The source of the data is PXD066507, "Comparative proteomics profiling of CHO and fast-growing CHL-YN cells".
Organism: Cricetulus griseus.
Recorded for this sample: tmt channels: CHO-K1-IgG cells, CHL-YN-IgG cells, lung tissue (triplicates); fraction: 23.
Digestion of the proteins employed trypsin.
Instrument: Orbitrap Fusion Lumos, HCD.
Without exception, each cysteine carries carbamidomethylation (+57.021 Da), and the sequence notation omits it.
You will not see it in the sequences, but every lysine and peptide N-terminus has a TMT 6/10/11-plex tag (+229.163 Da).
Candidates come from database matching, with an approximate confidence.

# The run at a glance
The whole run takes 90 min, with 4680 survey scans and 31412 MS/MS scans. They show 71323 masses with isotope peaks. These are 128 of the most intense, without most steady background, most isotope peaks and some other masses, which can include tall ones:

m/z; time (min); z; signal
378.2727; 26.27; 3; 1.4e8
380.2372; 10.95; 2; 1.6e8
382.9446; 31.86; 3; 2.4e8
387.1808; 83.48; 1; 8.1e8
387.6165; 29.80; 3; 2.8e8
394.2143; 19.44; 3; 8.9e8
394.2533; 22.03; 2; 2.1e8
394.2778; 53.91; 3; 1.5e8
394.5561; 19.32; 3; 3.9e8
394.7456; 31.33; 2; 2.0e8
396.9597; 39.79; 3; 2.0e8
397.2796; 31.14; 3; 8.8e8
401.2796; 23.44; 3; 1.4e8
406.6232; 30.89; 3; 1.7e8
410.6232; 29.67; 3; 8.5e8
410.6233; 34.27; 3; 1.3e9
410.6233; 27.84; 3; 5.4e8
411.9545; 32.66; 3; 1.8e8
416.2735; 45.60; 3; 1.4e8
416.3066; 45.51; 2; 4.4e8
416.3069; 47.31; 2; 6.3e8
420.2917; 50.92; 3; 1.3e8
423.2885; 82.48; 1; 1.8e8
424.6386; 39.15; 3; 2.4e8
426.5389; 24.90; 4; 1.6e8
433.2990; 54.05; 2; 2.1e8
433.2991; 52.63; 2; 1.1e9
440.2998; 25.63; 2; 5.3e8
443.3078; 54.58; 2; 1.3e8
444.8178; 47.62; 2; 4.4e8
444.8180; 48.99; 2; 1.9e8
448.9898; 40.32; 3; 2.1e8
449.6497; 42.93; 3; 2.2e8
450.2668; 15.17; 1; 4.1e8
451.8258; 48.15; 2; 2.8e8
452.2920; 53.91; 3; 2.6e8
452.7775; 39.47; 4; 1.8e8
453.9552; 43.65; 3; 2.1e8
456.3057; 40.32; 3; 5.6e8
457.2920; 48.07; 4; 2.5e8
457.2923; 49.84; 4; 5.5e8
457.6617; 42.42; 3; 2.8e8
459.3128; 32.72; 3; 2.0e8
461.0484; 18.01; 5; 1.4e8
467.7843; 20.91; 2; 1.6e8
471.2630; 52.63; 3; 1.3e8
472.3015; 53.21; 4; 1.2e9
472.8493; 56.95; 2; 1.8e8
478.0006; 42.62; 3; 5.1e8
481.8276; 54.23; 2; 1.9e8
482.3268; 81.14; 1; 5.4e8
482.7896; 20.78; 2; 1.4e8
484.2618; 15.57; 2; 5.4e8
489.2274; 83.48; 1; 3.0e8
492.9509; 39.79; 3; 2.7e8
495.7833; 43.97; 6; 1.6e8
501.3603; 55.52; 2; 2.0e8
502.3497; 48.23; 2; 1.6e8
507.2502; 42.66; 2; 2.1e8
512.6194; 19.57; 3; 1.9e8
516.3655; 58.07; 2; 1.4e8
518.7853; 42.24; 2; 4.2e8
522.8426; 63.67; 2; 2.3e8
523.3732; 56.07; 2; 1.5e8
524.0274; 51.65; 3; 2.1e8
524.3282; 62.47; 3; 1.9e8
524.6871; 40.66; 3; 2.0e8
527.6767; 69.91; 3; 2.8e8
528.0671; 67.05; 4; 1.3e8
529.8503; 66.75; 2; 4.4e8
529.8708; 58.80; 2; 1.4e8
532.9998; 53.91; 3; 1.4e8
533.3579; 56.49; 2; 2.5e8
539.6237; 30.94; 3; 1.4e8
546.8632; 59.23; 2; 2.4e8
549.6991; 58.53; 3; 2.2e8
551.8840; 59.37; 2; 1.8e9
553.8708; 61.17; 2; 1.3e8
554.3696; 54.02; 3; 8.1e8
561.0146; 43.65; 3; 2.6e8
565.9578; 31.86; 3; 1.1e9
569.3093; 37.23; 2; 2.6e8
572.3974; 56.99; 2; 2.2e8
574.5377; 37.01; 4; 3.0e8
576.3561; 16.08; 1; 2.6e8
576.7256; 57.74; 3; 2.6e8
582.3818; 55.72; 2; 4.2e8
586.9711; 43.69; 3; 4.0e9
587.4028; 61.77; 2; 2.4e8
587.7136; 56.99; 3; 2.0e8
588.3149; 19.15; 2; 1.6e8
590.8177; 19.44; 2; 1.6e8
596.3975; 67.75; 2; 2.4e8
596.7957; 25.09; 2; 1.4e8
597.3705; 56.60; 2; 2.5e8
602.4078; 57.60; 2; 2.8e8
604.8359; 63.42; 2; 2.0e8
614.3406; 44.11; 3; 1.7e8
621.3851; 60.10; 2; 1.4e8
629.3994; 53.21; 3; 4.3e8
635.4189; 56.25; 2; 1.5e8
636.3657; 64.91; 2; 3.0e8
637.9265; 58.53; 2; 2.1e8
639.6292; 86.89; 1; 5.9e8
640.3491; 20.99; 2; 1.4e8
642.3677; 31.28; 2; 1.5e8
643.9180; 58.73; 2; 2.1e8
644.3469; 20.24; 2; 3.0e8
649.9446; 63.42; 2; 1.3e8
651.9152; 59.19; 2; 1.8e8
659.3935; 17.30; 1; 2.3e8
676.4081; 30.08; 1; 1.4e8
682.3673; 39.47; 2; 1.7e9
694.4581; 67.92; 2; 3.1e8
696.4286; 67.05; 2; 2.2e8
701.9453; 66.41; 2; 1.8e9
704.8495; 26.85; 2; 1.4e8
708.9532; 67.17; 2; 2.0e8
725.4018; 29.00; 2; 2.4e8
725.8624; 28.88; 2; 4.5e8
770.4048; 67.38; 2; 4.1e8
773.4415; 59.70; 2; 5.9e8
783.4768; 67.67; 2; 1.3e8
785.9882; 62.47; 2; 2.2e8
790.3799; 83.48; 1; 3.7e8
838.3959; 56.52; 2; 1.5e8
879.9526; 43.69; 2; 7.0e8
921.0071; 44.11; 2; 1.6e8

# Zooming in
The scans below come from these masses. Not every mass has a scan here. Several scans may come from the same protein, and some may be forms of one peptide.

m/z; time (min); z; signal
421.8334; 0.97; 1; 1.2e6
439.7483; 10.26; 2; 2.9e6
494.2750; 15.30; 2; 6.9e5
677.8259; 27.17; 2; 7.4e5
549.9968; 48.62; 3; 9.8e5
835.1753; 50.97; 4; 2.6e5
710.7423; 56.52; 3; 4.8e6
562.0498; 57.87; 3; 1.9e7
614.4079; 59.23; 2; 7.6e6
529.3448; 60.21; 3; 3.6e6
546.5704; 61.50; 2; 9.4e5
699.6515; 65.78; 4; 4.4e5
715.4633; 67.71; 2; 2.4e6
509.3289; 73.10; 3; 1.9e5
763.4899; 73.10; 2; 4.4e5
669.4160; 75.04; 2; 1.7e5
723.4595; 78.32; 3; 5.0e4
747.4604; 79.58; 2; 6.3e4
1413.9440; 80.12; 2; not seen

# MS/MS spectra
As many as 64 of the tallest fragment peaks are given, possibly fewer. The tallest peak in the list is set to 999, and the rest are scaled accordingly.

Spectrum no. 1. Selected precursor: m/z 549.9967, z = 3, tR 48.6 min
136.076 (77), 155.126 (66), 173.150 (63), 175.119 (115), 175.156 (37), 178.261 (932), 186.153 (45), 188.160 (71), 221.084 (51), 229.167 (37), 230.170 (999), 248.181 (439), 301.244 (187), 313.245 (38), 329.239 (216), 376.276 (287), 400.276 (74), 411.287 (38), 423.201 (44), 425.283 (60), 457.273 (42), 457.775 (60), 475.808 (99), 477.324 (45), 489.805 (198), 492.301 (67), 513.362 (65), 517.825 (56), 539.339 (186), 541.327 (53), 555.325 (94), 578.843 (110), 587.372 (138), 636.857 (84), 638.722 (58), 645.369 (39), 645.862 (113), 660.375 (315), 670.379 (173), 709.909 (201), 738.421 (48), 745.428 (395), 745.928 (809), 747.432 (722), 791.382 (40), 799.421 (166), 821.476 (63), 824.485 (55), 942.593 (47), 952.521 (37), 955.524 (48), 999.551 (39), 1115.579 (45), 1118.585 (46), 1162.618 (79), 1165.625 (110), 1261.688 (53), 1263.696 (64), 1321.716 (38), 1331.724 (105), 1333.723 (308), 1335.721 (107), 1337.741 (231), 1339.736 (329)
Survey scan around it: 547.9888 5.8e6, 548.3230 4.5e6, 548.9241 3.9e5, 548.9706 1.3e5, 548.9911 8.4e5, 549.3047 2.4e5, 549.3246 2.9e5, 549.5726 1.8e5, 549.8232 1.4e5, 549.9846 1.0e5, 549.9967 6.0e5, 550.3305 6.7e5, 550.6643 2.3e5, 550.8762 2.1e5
Peptide call: VYKEMYK
Conf.: 99%
From: Annexin (Anxa2, A0A8C2QG32)
Annotated peaks:
376.276  y1 +K
539.339  y2 +Y
670.379  y3 +M
799.421  y4 +E
578.843  y5(2+) +K
660.375  y6(2+) +Y
329.239  b1 +V
492.301  b2 +Y
425.283  b3(2+) +K
489.805  b4(2+) +E
555.325  b5(2+) +M
636.857  b6(2+) +Y
301.244  a1
824.485  prec(2+)
136.076  imm(Y)
230.170  cleaved tag

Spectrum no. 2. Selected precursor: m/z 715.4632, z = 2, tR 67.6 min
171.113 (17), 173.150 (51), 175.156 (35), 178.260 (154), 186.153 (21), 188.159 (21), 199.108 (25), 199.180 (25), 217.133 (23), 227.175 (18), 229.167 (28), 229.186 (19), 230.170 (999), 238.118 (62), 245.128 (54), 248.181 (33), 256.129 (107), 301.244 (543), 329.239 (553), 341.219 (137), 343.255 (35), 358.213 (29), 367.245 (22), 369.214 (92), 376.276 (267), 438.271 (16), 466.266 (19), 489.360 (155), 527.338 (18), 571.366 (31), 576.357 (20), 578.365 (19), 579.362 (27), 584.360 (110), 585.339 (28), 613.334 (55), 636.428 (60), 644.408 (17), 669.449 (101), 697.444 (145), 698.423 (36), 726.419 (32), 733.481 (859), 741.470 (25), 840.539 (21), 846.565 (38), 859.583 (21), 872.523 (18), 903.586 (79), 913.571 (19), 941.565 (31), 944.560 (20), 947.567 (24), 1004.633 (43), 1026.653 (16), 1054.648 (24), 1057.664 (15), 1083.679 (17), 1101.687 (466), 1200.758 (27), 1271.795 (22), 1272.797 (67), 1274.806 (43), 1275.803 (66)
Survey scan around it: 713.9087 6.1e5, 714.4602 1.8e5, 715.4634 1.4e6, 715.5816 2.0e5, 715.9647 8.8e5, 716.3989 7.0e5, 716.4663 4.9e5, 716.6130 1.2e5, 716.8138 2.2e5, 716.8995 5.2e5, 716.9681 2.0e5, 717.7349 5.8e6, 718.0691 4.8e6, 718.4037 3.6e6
Peptide call: VPTGLPFIK
Conf.: 99%
From: Protein-S-isoprenylcysteine O-methyltransferase (A0A8C2MH05)
Annotated peaks:
376.276  y1 +K
489.360  y2 +I
636.428  y3 +F
733.481  y4 +P
367.245  y4(2+)
846.565  y5 +L
903.586  y6 +G
1004.633  y7 +T
1101.687  y8 +P
329.239  b1 +V
527.338  b3 +PT
584.360  b4 +G
697.444  b5 +L
941.565  b7 +PF
1054.648  b8 +I
1083.679  y8-H2O
301.244  a1
669.449  a5
913.571  a7
1026.653  a8
171.113  GL internal
199.108  PT internal
217.133  PF-CO internal
238.118  PTG-H2O internal
245.128  PF internal
256.129  PTG internal
358.213  LPF internal
369.214  PTGL internal
466.266  PTGLP internal
613.334  PTGLPF internal
230.170  cleaved tag

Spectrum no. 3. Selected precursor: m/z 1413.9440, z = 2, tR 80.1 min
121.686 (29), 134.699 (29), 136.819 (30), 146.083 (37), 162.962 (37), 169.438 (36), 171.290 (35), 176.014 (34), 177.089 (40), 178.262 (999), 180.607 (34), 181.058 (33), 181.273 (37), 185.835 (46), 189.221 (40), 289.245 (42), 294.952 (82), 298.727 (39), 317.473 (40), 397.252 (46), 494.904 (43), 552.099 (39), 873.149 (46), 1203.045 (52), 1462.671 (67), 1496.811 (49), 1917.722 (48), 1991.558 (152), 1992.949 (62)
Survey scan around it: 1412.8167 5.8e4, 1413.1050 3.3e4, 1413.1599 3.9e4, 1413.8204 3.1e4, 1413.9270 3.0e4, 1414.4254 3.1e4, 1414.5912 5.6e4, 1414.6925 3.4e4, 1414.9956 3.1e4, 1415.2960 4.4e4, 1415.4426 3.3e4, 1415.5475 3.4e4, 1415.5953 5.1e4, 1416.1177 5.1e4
Peptide call: no peptide assigned

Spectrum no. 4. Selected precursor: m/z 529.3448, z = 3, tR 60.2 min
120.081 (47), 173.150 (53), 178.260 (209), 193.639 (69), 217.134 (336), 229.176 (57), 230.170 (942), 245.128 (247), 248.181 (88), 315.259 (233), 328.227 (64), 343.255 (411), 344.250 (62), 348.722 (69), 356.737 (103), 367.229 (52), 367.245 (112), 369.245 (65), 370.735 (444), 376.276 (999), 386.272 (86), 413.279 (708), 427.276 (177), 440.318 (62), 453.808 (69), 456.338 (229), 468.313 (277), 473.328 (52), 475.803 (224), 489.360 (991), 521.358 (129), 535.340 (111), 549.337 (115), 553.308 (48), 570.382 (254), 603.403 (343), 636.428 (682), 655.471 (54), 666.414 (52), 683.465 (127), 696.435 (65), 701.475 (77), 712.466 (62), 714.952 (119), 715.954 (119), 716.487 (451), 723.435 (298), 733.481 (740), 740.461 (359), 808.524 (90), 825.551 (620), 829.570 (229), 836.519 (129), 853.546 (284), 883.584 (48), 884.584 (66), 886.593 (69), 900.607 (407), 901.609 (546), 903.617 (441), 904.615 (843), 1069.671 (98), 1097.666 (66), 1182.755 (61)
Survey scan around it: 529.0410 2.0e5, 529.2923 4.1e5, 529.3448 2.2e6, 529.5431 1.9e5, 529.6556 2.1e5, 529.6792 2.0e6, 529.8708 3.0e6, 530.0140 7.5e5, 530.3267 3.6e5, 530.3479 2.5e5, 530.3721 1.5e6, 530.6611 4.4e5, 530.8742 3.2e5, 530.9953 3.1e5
Relative to scan 2, the neutral mass is about 156.10 Da heavier. The peaks in common include that scan's y1, y2, y3, y4 and y4(2+). Moved by the same mass: scan 2's b4 to 740.461 (b5 here), b5 to 853.546 (b6 here), b7 to 1097.666 (b8 here).
Peptide call: RVPTGLPFIK
Conf.: 99%
From: Protein-S-isoprenylcysteine O-methyltransferase (A0A8C2MH05)
Annotated peaks:
376.276  y1 +K
489.360  y2 +I
636.428  y3 +F
733.481  y4 +P
367.245  y4(2+)
386.272  b1 +R
193.639  b1(2+)
740.461  b5
370.735  b5(2+)
853.546  b6 +L
427.276  b6(2+)
475.803  b7(2+) +P
1097.666  b8 +F
549.337  b8(2+)
1182.755  y9-H2O
468.313  b2-NH3
666.414  b4-NH3
723.435  b5-NH3
836.519  b6-NH3
712.466  a5
825.551  a6
1069.671  a8
120.081  imm(F)
230.170  cleaved tag

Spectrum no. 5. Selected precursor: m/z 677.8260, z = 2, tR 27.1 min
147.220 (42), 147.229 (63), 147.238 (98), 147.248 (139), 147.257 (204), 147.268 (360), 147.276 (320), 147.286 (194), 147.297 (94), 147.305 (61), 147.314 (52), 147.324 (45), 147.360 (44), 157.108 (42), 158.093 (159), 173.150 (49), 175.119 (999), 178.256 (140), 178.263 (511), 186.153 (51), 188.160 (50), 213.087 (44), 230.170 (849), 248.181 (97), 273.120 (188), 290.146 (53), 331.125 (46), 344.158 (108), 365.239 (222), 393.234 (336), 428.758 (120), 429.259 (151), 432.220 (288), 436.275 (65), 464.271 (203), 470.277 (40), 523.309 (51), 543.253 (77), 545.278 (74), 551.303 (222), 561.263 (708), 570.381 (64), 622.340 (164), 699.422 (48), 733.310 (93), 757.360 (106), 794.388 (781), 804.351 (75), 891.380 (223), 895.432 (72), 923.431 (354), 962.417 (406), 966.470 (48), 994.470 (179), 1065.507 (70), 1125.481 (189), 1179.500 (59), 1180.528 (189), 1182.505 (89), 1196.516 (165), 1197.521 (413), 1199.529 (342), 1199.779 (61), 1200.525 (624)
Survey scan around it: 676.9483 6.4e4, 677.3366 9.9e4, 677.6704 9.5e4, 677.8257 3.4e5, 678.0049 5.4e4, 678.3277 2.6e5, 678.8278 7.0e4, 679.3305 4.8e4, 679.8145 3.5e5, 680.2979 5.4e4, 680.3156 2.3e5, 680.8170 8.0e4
Peptide call: YASAGDEAADR
Conf.: 99%
From: DiGeorge syndrome critical region gene 6 (LOC103160536, A0A8C2LKE6)
Annotated peaks:
175.119  y1 +R
290.146  y2 +D
432.220  y4 +AA
561.263  y5 +E
733.310  y7 +GD
804.351  y8 +A
891.380  y9 +S
962.417  y10 +A
393.234  b1 +Y
464.271  b2 +A
551.303  b3 +S
622.340  b4 +A
794.388  b6 +GD
923.431  b7 +E
994.470  b8 +A
1065.507  b9 +A
1180.528  b10 +D
157.108  y1-H2O
158.093  y1-NH3
273.120  y2-NH3
344.158  y3-NH3
543.253  y5-H2O
365.239  a1
436.275  a2
523.309  a3
895.432  a7
966.470  a8
331.125  SAGD internal
230.170  cleaved tag

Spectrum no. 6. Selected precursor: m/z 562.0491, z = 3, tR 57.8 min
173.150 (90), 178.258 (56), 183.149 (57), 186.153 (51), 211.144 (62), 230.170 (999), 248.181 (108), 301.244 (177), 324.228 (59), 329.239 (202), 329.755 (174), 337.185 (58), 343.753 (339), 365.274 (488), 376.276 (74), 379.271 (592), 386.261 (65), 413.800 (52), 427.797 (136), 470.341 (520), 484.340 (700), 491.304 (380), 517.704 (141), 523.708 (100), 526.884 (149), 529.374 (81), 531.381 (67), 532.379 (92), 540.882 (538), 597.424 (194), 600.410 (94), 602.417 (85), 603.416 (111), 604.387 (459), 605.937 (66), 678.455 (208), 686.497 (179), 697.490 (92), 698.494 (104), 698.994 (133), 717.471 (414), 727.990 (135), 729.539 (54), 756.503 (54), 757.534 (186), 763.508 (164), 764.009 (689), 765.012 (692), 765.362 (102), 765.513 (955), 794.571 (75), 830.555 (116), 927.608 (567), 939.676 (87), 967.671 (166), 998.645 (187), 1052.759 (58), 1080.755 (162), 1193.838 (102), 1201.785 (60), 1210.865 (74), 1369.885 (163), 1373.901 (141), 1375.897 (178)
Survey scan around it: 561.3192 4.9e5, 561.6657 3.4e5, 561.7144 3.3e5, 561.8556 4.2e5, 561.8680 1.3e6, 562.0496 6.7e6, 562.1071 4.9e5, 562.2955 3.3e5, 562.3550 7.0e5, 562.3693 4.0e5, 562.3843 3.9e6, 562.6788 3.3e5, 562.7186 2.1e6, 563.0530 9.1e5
Peptide call: VKAPLLLKD
Conf.: 99%
From: protein deglycase (Park7, G3IEU2)
Annotated peaks:
491.304  y2 +KD
604.387  y3 +L
717.471  y4 +L
830.555  y5 +L
927.608  y6 +P
998.645  y7 +A
678.455  y8(2+) +K
329.239  b1 +V
686.497  b2 +K
343.753  b2(2+)
757.534  b3 +A
379.271  b3(2+)
427.797  b4(2+) +P
967.671  b5 +L
484.340  b5(2+)
1080.755  b6 +L
540.882  b6(2+)
1193.838  b7 +L
597.424  b7(2+)
301.244  a1
729.539  a3
939.676  a5
1052.759  a6
183.149  PL-CO internal
211.144  PL internal
324.228  PLL internal
794.571  PLLLK internal
230.170  cleaved tag

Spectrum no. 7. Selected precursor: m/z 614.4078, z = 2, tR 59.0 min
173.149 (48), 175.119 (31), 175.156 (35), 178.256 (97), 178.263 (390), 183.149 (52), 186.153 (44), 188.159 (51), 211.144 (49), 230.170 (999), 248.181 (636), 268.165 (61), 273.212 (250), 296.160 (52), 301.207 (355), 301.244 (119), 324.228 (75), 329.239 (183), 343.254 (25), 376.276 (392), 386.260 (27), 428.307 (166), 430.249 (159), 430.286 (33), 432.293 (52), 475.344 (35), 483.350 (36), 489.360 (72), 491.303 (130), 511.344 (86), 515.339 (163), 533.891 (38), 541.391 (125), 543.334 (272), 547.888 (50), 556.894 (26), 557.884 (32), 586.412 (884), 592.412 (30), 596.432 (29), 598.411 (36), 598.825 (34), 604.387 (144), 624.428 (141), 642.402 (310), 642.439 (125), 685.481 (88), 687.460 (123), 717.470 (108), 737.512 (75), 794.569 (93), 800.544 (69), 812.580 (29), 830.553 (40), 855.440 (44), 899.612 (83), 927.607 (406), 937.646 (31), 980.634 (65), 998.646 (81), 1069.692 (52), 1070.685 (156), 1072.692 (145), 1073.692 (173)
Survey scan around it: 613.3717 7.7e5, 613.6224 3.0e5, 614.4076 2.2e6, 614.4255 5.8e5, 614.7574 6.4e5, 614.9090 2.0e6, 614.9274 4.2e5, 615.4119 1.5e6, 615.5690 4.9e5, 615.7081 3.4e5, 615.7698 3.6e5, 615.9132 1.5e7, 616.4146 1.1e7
Against scan 6, this peptide measures about 456.32 Da lighter. The peaks in common include scan 6's y2, y3, y4, y5 and y6. Shifted by that mass: scan 6's b3 to 301.207 (b1 here), b5 to 511.344 (b3 here), b6 to 624.428 (b4 here), b7 to 737.512 (b5 here).
Peptide call: APLLLKD
Conf.: 98%
From: protein deglycase (Park7, G3IEU2)
Annotated peaks:
491.303  y2 +KD
604.387  y3 +L
717.470  y4 +L
830.553  y5 +L
927.607  y6 +P
301.207  b1 +A
511.344  b3 +PL
624.428  b4 +L
737.512  b5 +L
547.888  b6(2+) +K
273.212  a1
483.350  a3
596.432  a4
324.228  PLL internal
794.569  PLLLK internal
230.170  cleaved tag

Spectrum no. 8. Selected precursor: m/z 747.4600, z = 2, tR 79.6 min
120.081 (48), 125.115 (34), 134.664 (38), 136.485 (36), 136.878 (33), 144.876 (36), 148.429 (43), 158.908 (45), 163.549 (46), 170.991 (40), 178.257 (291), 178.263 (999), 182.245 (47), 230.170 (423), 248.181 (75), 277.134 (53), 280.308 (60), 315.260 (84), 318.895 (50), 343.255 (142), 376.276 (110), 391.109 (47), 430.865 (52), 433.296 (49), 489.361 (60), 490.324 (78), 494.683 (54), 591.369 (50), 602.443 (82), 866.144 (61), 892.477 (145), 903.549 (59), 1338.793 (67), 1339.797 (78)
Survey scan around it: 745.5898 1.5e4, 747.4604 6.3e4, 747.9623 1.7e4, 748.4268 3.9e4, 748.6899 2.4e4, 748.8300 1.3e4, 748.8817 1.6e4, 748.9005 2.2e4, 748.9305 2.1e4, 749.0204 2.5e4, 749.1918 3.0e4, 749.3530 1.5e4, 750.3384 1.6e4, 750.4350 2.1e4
Peptide call: LFTWDILK
Conf.: 99%
From: Solute carrier family 35, member F2 (Slc35f2, A0A8C2LMT8)
Annotated peaks:
376.276  y1 +K
489.361  y2 +L
602.443  y3 +I
903.549  y5 +WD
343.255  b1 +L
490.324  b2 +F
591.369  b3 +T
892.477  b5 +WD
315.260  a1
120.081  imm(F)
230.170  cleaved tag

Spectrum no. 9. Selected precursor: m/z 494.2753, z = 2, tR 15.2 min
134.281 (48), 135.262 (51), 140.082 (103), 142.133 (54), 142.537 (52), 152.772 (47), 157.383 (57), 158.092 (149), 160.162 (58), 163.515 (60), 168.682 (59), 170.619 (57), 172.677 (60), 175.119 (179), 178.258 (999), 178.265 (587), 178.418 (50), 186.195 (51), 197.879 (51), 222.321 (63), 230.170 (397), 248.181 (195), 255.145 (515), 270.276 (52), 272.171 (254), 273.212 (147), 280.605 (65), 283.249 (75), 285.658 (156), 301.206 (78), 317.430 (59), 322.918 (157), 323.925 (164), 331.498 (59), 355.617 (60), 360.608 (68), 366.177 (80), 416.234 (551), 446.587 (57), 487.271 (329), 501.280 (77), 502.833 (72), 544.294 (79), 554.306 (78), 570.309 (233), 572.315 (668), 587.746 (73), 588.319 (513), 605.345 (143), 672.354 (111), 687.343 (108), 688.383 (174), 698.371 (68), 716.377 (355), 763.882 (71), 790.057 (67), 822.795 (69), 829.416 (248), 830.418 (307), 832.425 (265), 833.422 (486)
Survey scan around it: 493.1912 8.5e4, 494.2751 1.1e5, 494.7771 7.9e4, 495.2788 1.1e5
Peptide call: ADATQPR
Conf.: 99%
From: Gamma-tubulin complex component (Tubgcp4, A0A9J7G757)
Annotated peaks:
175.119  y1 +R
272.171  y2 +P
501.280  y4 +TQ
572.315  y5 +A
687.343  y6 +D
301.206  b1 +A
416.234  b2 +D
487.271  b3 +A
588.319  b4 +T
716.377  b5 +Q
158.092  y1-NH3
255.145  y2-NH3
554.306  y5-H2O
570.309  b4-H2O
698.371  b5-H2O
273.212  a1
688.383  a5
230.170  cleaved tag

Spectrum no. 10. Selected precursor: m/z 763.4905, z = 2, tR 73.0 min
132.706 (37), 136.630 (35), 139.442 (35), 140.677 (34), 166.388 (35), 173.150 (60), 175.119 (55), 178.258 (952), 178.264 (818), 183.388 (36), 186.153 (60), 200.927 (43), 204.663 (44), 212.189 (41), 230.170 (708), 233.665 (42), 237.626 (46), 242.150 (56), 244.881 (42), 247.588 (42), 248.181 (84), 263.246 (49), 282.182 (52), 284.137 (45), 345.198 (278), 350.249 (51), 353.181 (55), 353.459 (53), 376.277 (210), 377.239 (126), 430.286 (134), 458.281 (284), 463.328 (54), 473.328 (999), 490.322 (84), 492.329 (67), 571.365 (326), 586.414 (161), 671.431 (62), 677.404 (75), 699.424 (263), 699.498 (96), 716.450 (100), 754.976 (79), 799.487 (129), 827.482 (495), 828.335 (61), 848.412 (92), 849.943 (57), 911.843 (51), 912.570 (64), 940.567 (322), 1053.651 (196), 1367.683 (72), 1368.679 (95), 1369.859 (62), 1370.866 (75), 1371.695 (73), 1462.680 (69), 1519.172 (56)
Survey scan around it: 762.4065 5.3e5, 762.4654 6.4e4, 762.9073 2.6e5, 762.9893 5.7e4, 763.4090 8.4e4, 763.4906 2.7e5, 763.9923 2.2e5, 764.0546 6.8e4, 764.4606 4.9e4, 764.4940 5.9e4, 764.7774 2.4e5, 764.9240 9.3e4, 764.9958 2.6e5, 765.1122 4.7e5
Peptide call: DLLQQLLPK
Conf.: 99%
From: General transcription factor IIH subunit 1 (H671_3g10391, A0A061IDM7)
Annotated peaks:
376.277  y1 +K
473.328  y2 +P
586.414  y3 +L
699.498  y4 +L
350.249  y4(2+)
345.198  b1 +D
458.281  b2 +L
571.365  b3 +L
699.424  b4 +Q
827.482  b5 +Q
940.567  b6 +L
1053.651  b7 +L
430.286  a2
671.431  a4
799.487  a5
912.570  a6
754.976  prec-NH3(2+)
242.150  LQ internal
230.170  cleaved tag

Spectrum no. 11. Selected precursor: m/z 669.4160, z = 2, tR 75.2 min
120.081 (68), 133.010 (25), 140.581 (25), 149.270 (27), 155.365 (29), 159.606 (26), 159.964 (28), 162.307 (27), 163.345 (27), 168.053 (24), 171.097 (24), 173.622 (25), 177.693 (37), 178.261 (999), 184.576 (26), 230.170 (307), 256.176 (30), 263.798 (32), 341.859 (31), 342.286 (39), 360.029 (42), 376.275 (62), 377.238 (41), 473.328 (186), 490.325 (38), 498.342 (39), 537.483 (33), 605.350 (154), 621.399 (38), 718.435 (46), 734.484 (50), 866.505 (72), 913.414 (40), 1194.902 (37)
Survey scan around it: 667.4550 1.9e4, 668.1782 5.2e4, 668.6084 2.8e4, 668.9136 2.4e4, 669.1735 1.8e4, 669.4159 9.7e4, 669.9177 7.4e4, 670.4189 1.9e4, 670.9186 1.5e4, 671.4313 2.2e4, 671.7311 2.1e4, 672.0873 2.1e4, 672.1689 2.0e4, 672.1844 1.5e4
Peptide call: FLDIFPK
Conf.: 99%
From: E3 ubiquitin-protein ligase RNF213 (Rnf213, A0A9J7H2D3)
Annotated peaks:
376.275  y1 +K
473.328  y2 +P
377.238  b1 +F
490.325  b2 +L
605.350  b3 +D
718.435  b4 +I
120.081  imm(F)
230.170  cleaved tag

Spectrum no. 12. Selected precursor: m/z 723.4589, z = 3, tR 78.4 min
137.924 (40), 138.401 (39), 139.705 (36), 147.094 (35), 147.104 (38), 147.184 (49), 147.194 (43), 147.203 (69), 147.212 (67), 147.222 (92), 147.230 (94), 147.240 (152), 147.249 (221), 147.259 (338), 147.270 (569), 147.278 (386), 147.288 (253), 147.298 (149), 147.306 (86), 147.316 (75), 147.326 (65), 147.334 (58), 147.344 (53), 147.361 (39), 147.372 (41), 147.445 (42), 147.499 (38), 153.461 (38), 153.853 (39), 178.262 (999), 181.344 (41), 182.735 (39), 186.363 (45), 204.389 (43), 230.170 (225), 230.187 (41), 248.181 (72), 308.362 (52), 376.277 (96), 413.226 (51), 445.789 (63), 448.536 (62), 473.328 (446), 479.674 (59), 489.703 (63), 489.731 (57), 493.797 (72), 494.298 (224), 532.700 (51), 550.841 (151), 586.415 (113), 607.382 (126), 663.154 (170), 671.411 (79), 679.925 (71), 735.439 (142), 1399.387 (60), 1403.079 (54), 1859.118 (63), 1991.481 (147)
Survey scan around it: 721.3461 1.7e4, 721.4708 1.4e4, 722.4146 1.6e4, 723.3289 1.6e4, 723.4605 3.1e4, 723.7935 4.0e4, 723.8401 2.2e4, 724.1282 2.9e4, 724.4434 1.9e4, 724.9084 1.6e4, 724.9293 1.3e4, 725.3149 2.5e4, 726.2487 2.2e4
Against scan 10, this peptide measures about 642.39 Da heavier. Recurring here: that scan's y1, y2 and y3.
Peptide call: DAVKDLLQQLLPK
Conf.: 99%
From: General transcription factor IIH subunit 1 (H671_3g10391, A0A061IDM7)
Annotated peaks:
376.277  y1 +K
473.328  y2 +P
586.415  y3 +L
494.298  b5(2+)
550.841  b6(2+) +L
607.382  b7(2+) +L
671.411  b8(2+) +Q
735.439  b9(2+) +Q
230.170  cleaved tag

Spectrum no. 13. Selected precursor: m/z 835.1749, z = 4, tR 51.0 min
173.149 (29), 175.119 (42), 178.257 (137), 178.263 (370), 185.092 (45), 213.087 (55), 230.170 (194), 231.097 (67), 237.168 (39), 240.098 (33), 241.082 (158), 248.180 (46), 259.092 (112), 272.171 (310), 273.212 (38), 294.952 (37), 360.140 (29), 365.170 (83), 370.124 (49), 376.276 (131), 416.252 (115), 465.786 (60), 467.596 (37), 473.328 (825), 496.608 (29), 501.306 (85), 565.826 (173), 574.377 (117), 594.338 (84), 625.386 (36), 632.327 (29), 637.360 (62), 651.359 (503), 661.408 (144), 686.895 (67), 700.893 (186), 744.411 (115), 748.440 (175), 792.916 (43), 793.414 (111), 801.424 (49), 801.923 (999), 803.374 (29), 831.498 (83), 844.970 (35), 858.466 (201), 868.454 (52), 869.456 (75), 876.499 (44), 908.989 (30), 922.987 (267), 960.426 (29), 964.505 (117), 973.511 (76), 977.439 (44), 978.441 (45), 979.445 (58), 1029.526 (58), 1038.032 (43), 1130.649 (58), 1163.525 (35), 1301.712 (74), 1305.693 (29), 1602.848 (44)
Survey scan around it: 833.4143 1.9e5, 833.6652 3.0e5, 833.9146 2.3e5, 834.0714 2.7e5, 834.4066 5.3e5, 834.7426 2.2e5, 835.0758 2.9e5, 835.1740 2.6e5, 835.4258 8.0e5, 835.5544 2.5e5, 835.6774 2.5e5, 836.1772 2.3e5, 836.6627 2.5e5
Peptide call: EKDVAEGNVSDLETEEEEQSSTPK
Conf.: 99%
From: TELO2-interacting protein 1 homolog (Tti1, A0A8C2M9W0)
Annotated peaks:
376.276  y1 +K
473.328  y2 +P
237.168  y2(2+)
574.377  y3 +T
661.408  y4 +S
748.440  y5 +S
876.499  y6 +Q
831.498  b3 +EKD
416.252  b3(2+)
465.786  b4(2+) +V
501.306  b5(2+) +A
1130.649  b6 +E
565.826  b6(2+)
594.338  b7(2+) +G
1301.712  b8 +N
651.359  b8(2+)
700.893  b9(2+) +V
744.411  b10(2+) +S
1602.848  b11 +D
801.923  b11(2+)
858.466  b12(2+) +L
922.987  b13(2+) +E
973.511  b14(2+) +T
1038.032  b15(2+) +E
803.374  y12-NH3(2+)
792.916  b11-H2O(2+)
793.414  b11-NH3(2+)
964.505  b14-H2O(2+)
1029.526  b15-NH3(2+)
213.087  ET-H2O internal
231.097  ET internal
241.082  EE-H2O internal
259.092  EE internal
360.140  ETE internal
230.170  cleaved tag

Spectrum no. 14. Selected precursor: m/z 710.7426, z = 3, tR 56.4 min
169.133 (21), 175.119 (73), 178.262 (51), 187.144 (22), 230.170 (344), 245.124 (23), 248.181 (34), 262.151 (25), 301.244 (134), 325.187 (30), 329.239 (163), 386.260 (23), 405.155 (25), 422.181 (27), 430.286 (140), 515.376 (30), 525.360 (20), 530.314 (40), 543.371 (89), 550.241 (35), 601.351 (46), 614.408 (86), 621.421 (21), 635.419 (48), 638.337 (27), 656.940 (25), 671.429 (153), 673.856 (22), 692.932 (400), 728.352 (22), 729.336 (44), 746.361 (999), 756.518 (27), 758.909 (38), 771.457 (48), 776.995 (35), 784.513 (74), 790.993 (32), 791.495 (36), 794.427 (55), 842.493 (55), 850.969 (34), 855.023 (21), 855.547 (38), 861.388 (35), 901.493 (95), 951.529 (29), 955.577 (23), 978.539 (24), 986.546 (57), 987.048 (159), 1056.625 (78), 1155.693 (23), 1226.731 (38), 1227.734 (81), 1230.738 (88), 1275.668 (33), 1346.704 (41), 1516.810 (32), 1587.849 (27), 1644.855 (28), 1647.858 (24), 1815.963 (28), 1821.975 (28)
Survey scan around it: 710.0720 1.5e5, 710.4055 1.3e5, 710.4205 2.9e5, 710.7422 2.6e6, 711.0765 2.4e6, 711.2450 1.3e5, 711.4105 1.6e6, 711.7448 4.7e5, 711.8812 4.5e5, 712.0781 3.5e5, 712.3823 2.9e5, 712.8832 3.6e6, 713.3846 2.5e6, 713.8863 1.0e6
Peptide call: VTIAGLAGKDPVQCSR
Conf.: 99%
From: protein deglycase (Park7, G3IEU2)
Annotated peaks:
175.119  y1 +R
262.151  y2 +S
422.181  y3 +C
550.241  y4 +Q
746.361  y6 +PV
861.388  y7 +D
1275.668  y9 +GK
638.337  y9(2+)
1346.704  y10 +A
673.856  y10(2+)
1516.810  y12 +GL
758.909  y12(2+)
1587.849  y13 +A
794.427  y13(2+)
850.969  y14(2+) +I
901.493  y15(2+) +T
329.239  b1 +V
430.286  b2 +T
543.371  b3 +I
614.408  b4 +A
671.429  b5 +G
784.513  b6 +L
855.547  b7 +A
635.419  b9(2+) +GK
692.932  b10(2+) +D
790.993  b12(2+) +PV
855.023  b13(2+) +Q
245.124  y2-NH3
405.155  y3-NH3
728.352  y6-H2O
729.336  y6-NH3
525.360  b3-H2O
301.244  a1
515.376  a3
756.518  a6
325.187  PVQ internal
530.314  GKD internal
601.351  AGKD internal
230.170  cleaved tag
791.495  b12(2+) iso1

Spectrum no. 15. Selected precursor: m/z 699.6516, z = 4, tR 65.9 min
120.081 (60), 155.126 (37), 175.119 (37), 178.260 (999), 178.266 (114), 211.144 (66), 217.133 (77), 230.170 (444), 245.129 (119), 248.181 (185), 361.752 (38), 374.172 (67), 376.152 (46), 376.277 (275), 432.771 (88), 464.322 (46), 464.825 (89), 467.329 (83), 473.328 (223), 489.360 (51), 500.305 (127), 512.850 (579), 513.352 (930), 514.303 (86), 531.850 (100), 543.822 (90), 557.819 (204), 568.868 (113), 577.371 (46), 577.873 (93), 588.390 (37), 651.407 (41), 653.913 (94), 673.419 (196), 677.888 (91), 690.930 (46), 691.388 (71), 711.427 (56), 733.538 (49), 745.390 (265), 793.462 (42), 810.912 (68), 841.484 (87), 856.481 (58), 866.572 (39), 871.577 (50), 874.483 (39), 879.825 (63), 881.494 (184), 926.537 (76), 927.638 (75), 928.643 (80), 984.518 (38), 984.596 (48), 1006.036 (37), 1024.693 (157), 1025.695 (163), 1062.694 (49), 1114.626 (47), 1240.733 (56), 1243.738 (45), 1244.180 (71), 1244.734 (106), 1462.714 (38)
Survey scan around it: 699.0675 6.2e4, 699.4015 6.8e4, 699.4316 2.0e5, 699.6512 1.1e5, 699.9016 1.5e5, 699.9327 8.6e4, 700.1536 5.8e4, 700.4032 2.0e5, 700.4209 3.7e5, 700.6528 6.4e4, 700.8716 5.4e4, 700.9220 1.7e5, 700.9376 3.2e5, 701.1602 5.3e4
Peptide call: YKNYSPYDMLESIKK
Conf.: 99%
From: Annexin (Anxa2, A0A8C2QG32)
Annotated peaks:
376.277  y1 +K
733.538  y2 +K
467.329  y4(2+) +SI
1062.694  y5 +E
531.850  y5(2+)
588.390  y6(2+) +L
653.913  y7(2+) +M
711.427  y8(2+) +D
841.484  y10(2+) +PY
432.771  b3(2+) +YKN
514.303  b4(2+) +Y
1114.626  b5 +S
557.819  b5(2+)
745.390  b8(2+) +PYD
810.912  b9(2+) +M
230.170  cleaved tag

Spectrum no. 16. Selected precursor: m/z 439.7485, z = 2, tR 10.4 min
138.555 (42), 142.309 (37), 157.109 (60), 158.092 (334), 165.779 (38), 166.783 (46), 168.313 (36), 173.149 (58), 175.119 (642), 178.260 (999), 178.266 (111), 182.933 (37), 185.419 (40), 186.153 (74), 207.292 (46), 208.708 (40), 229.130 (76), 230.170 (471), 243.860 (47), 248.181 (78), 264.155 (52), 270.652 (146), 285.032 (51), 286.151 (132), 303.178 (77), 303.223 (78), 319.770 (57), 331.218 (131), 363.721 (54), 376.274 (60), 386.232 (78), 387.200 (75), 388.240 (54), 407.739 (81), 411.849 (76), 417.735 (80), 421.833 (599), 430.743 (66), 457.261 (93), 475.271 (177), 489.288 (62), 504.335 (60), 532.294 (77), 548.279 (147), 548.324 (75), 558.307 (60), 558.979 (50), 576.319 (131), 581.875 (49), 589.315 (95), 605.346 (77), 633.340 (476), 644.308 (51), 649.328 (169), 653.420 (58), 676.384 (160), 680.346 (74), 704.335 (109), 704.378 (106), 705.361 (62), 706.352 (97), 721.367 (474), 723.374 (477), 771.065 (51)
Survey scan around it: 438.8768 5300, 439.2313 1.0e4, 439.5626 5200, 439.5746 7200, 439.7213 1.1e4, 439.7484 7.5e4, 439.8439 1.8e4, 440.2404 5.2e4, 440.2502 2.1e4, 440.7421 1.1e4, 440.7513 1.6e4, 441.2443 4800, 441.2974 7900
Peptide call: TGSTGAR
Conf.: 80%
From: Complement C1q tumor necrosis factor-related protein 1 (I79_004757, G3H3E2), if the peptide is right
Annotated peaks:
175.119  y1 +R
303.178  y3 +GA
548.279  y6 +GST
331.218  b1 +T
388.240  b2 +G
475.271  b3 +S
576.319  b4 +T
633.340  b5 +G
704.378  b6 +A
157.109  y1-H2O
158.092  y1-NH3
229.130  y2-NH3
286.151  y3-NH3
387.200  y4-NH3
457.261  b3-H2O
558.307  b4-H2O
303.223  a1
548.324  a4
605.346  a5
676.384  a6
430.743  prec-H2O(2+)
230.170  cleaved tag

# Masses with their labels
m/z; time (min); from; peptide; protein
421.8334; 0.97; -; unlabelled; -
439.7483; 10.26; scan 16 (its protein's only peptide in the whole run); TGSTGAR (uncertain); Complement C1q tumor necrosis factor-related protein 1 (G3H3E2), if the peptide is right (rests on one peptide)
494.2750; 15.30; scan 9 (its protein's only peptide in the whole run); ADATQPR; Tubgcp4 (rests on one peptide)
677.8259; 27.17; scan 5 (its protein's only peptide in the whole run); YASAGDEAADR; DiGeorge syndrome critical region gene 6 (A0A8C2LKE6) (rests on one peptide)
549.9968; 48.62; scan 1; VYKEMYK; Anxa2
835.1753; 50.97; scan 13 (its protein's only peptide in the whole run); EKDVAEGNVSDLETEEEEQSSTPK; Tti1 (rests on one peptide)
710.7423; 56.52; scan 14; VTIAGLAGKDPVQCSR; Park7
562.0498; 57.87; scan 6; VKAPLLLKD; Park7
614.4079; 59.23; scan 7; APLLLKD; Park7
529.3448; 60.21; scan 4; RVPTGLPFIK; Protein-S-isoprenylcysteine O-methyltransferase (A0A8C2MH05)
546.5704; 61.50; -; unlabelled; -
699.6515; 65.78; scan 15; YKNYSPYDMLESIKK; Anxa2
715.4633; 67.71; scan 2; VPTGLPFIK; Protein-S-isoprenylcysteine O-methyltransferase (A0A8C2MH05)
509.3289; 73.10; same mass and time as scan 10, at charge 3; DLLQQLLPK; General transcription factor IIH subunit 1 (A0A061IDM7)
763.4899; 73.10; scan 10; DLLQQLLPK; General transcription factor IIH subunit 1 (A0A061IDM7)
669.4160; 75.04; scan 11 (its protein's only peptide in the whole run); FLDIFPK; Rnf213 (rests on one peptide)
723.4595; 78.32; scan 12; DAVKDLLQQLLPK; General transcription factor IIH subunit 1 (A0A061IDM7)
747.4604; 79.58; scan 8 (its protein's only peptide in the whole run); LFTWDILK; Slc35f2 (rests on one peptide)
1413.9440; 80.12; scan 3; unlabelled; -

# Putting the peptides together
- Scans 1 and 15: 2 peptides of Annexin (Anxa2, A0A8C2QG32). These scans cover residues 146-152 and 232-246 of its 339 residues.
- Scans 2 and 4: 2 peptides of Protein-S-isoprenylcysteine O-methyltransferase (A0A8C2MH05). These scans cover residues 269-278 of its 292 residues.
- Scans 6, 7 and 14: 3 peptides of protein deglycase (Park7, G3IEU2). These scans cover residues 33-48 and 181-189 of its 189 residues.
- Scans 10 and 12: 2 peptides of General transcription factor IIH subunit 1 (H671_3g10391, A0A061IDM7). These scans cover residues 115-127 of its 572 residues.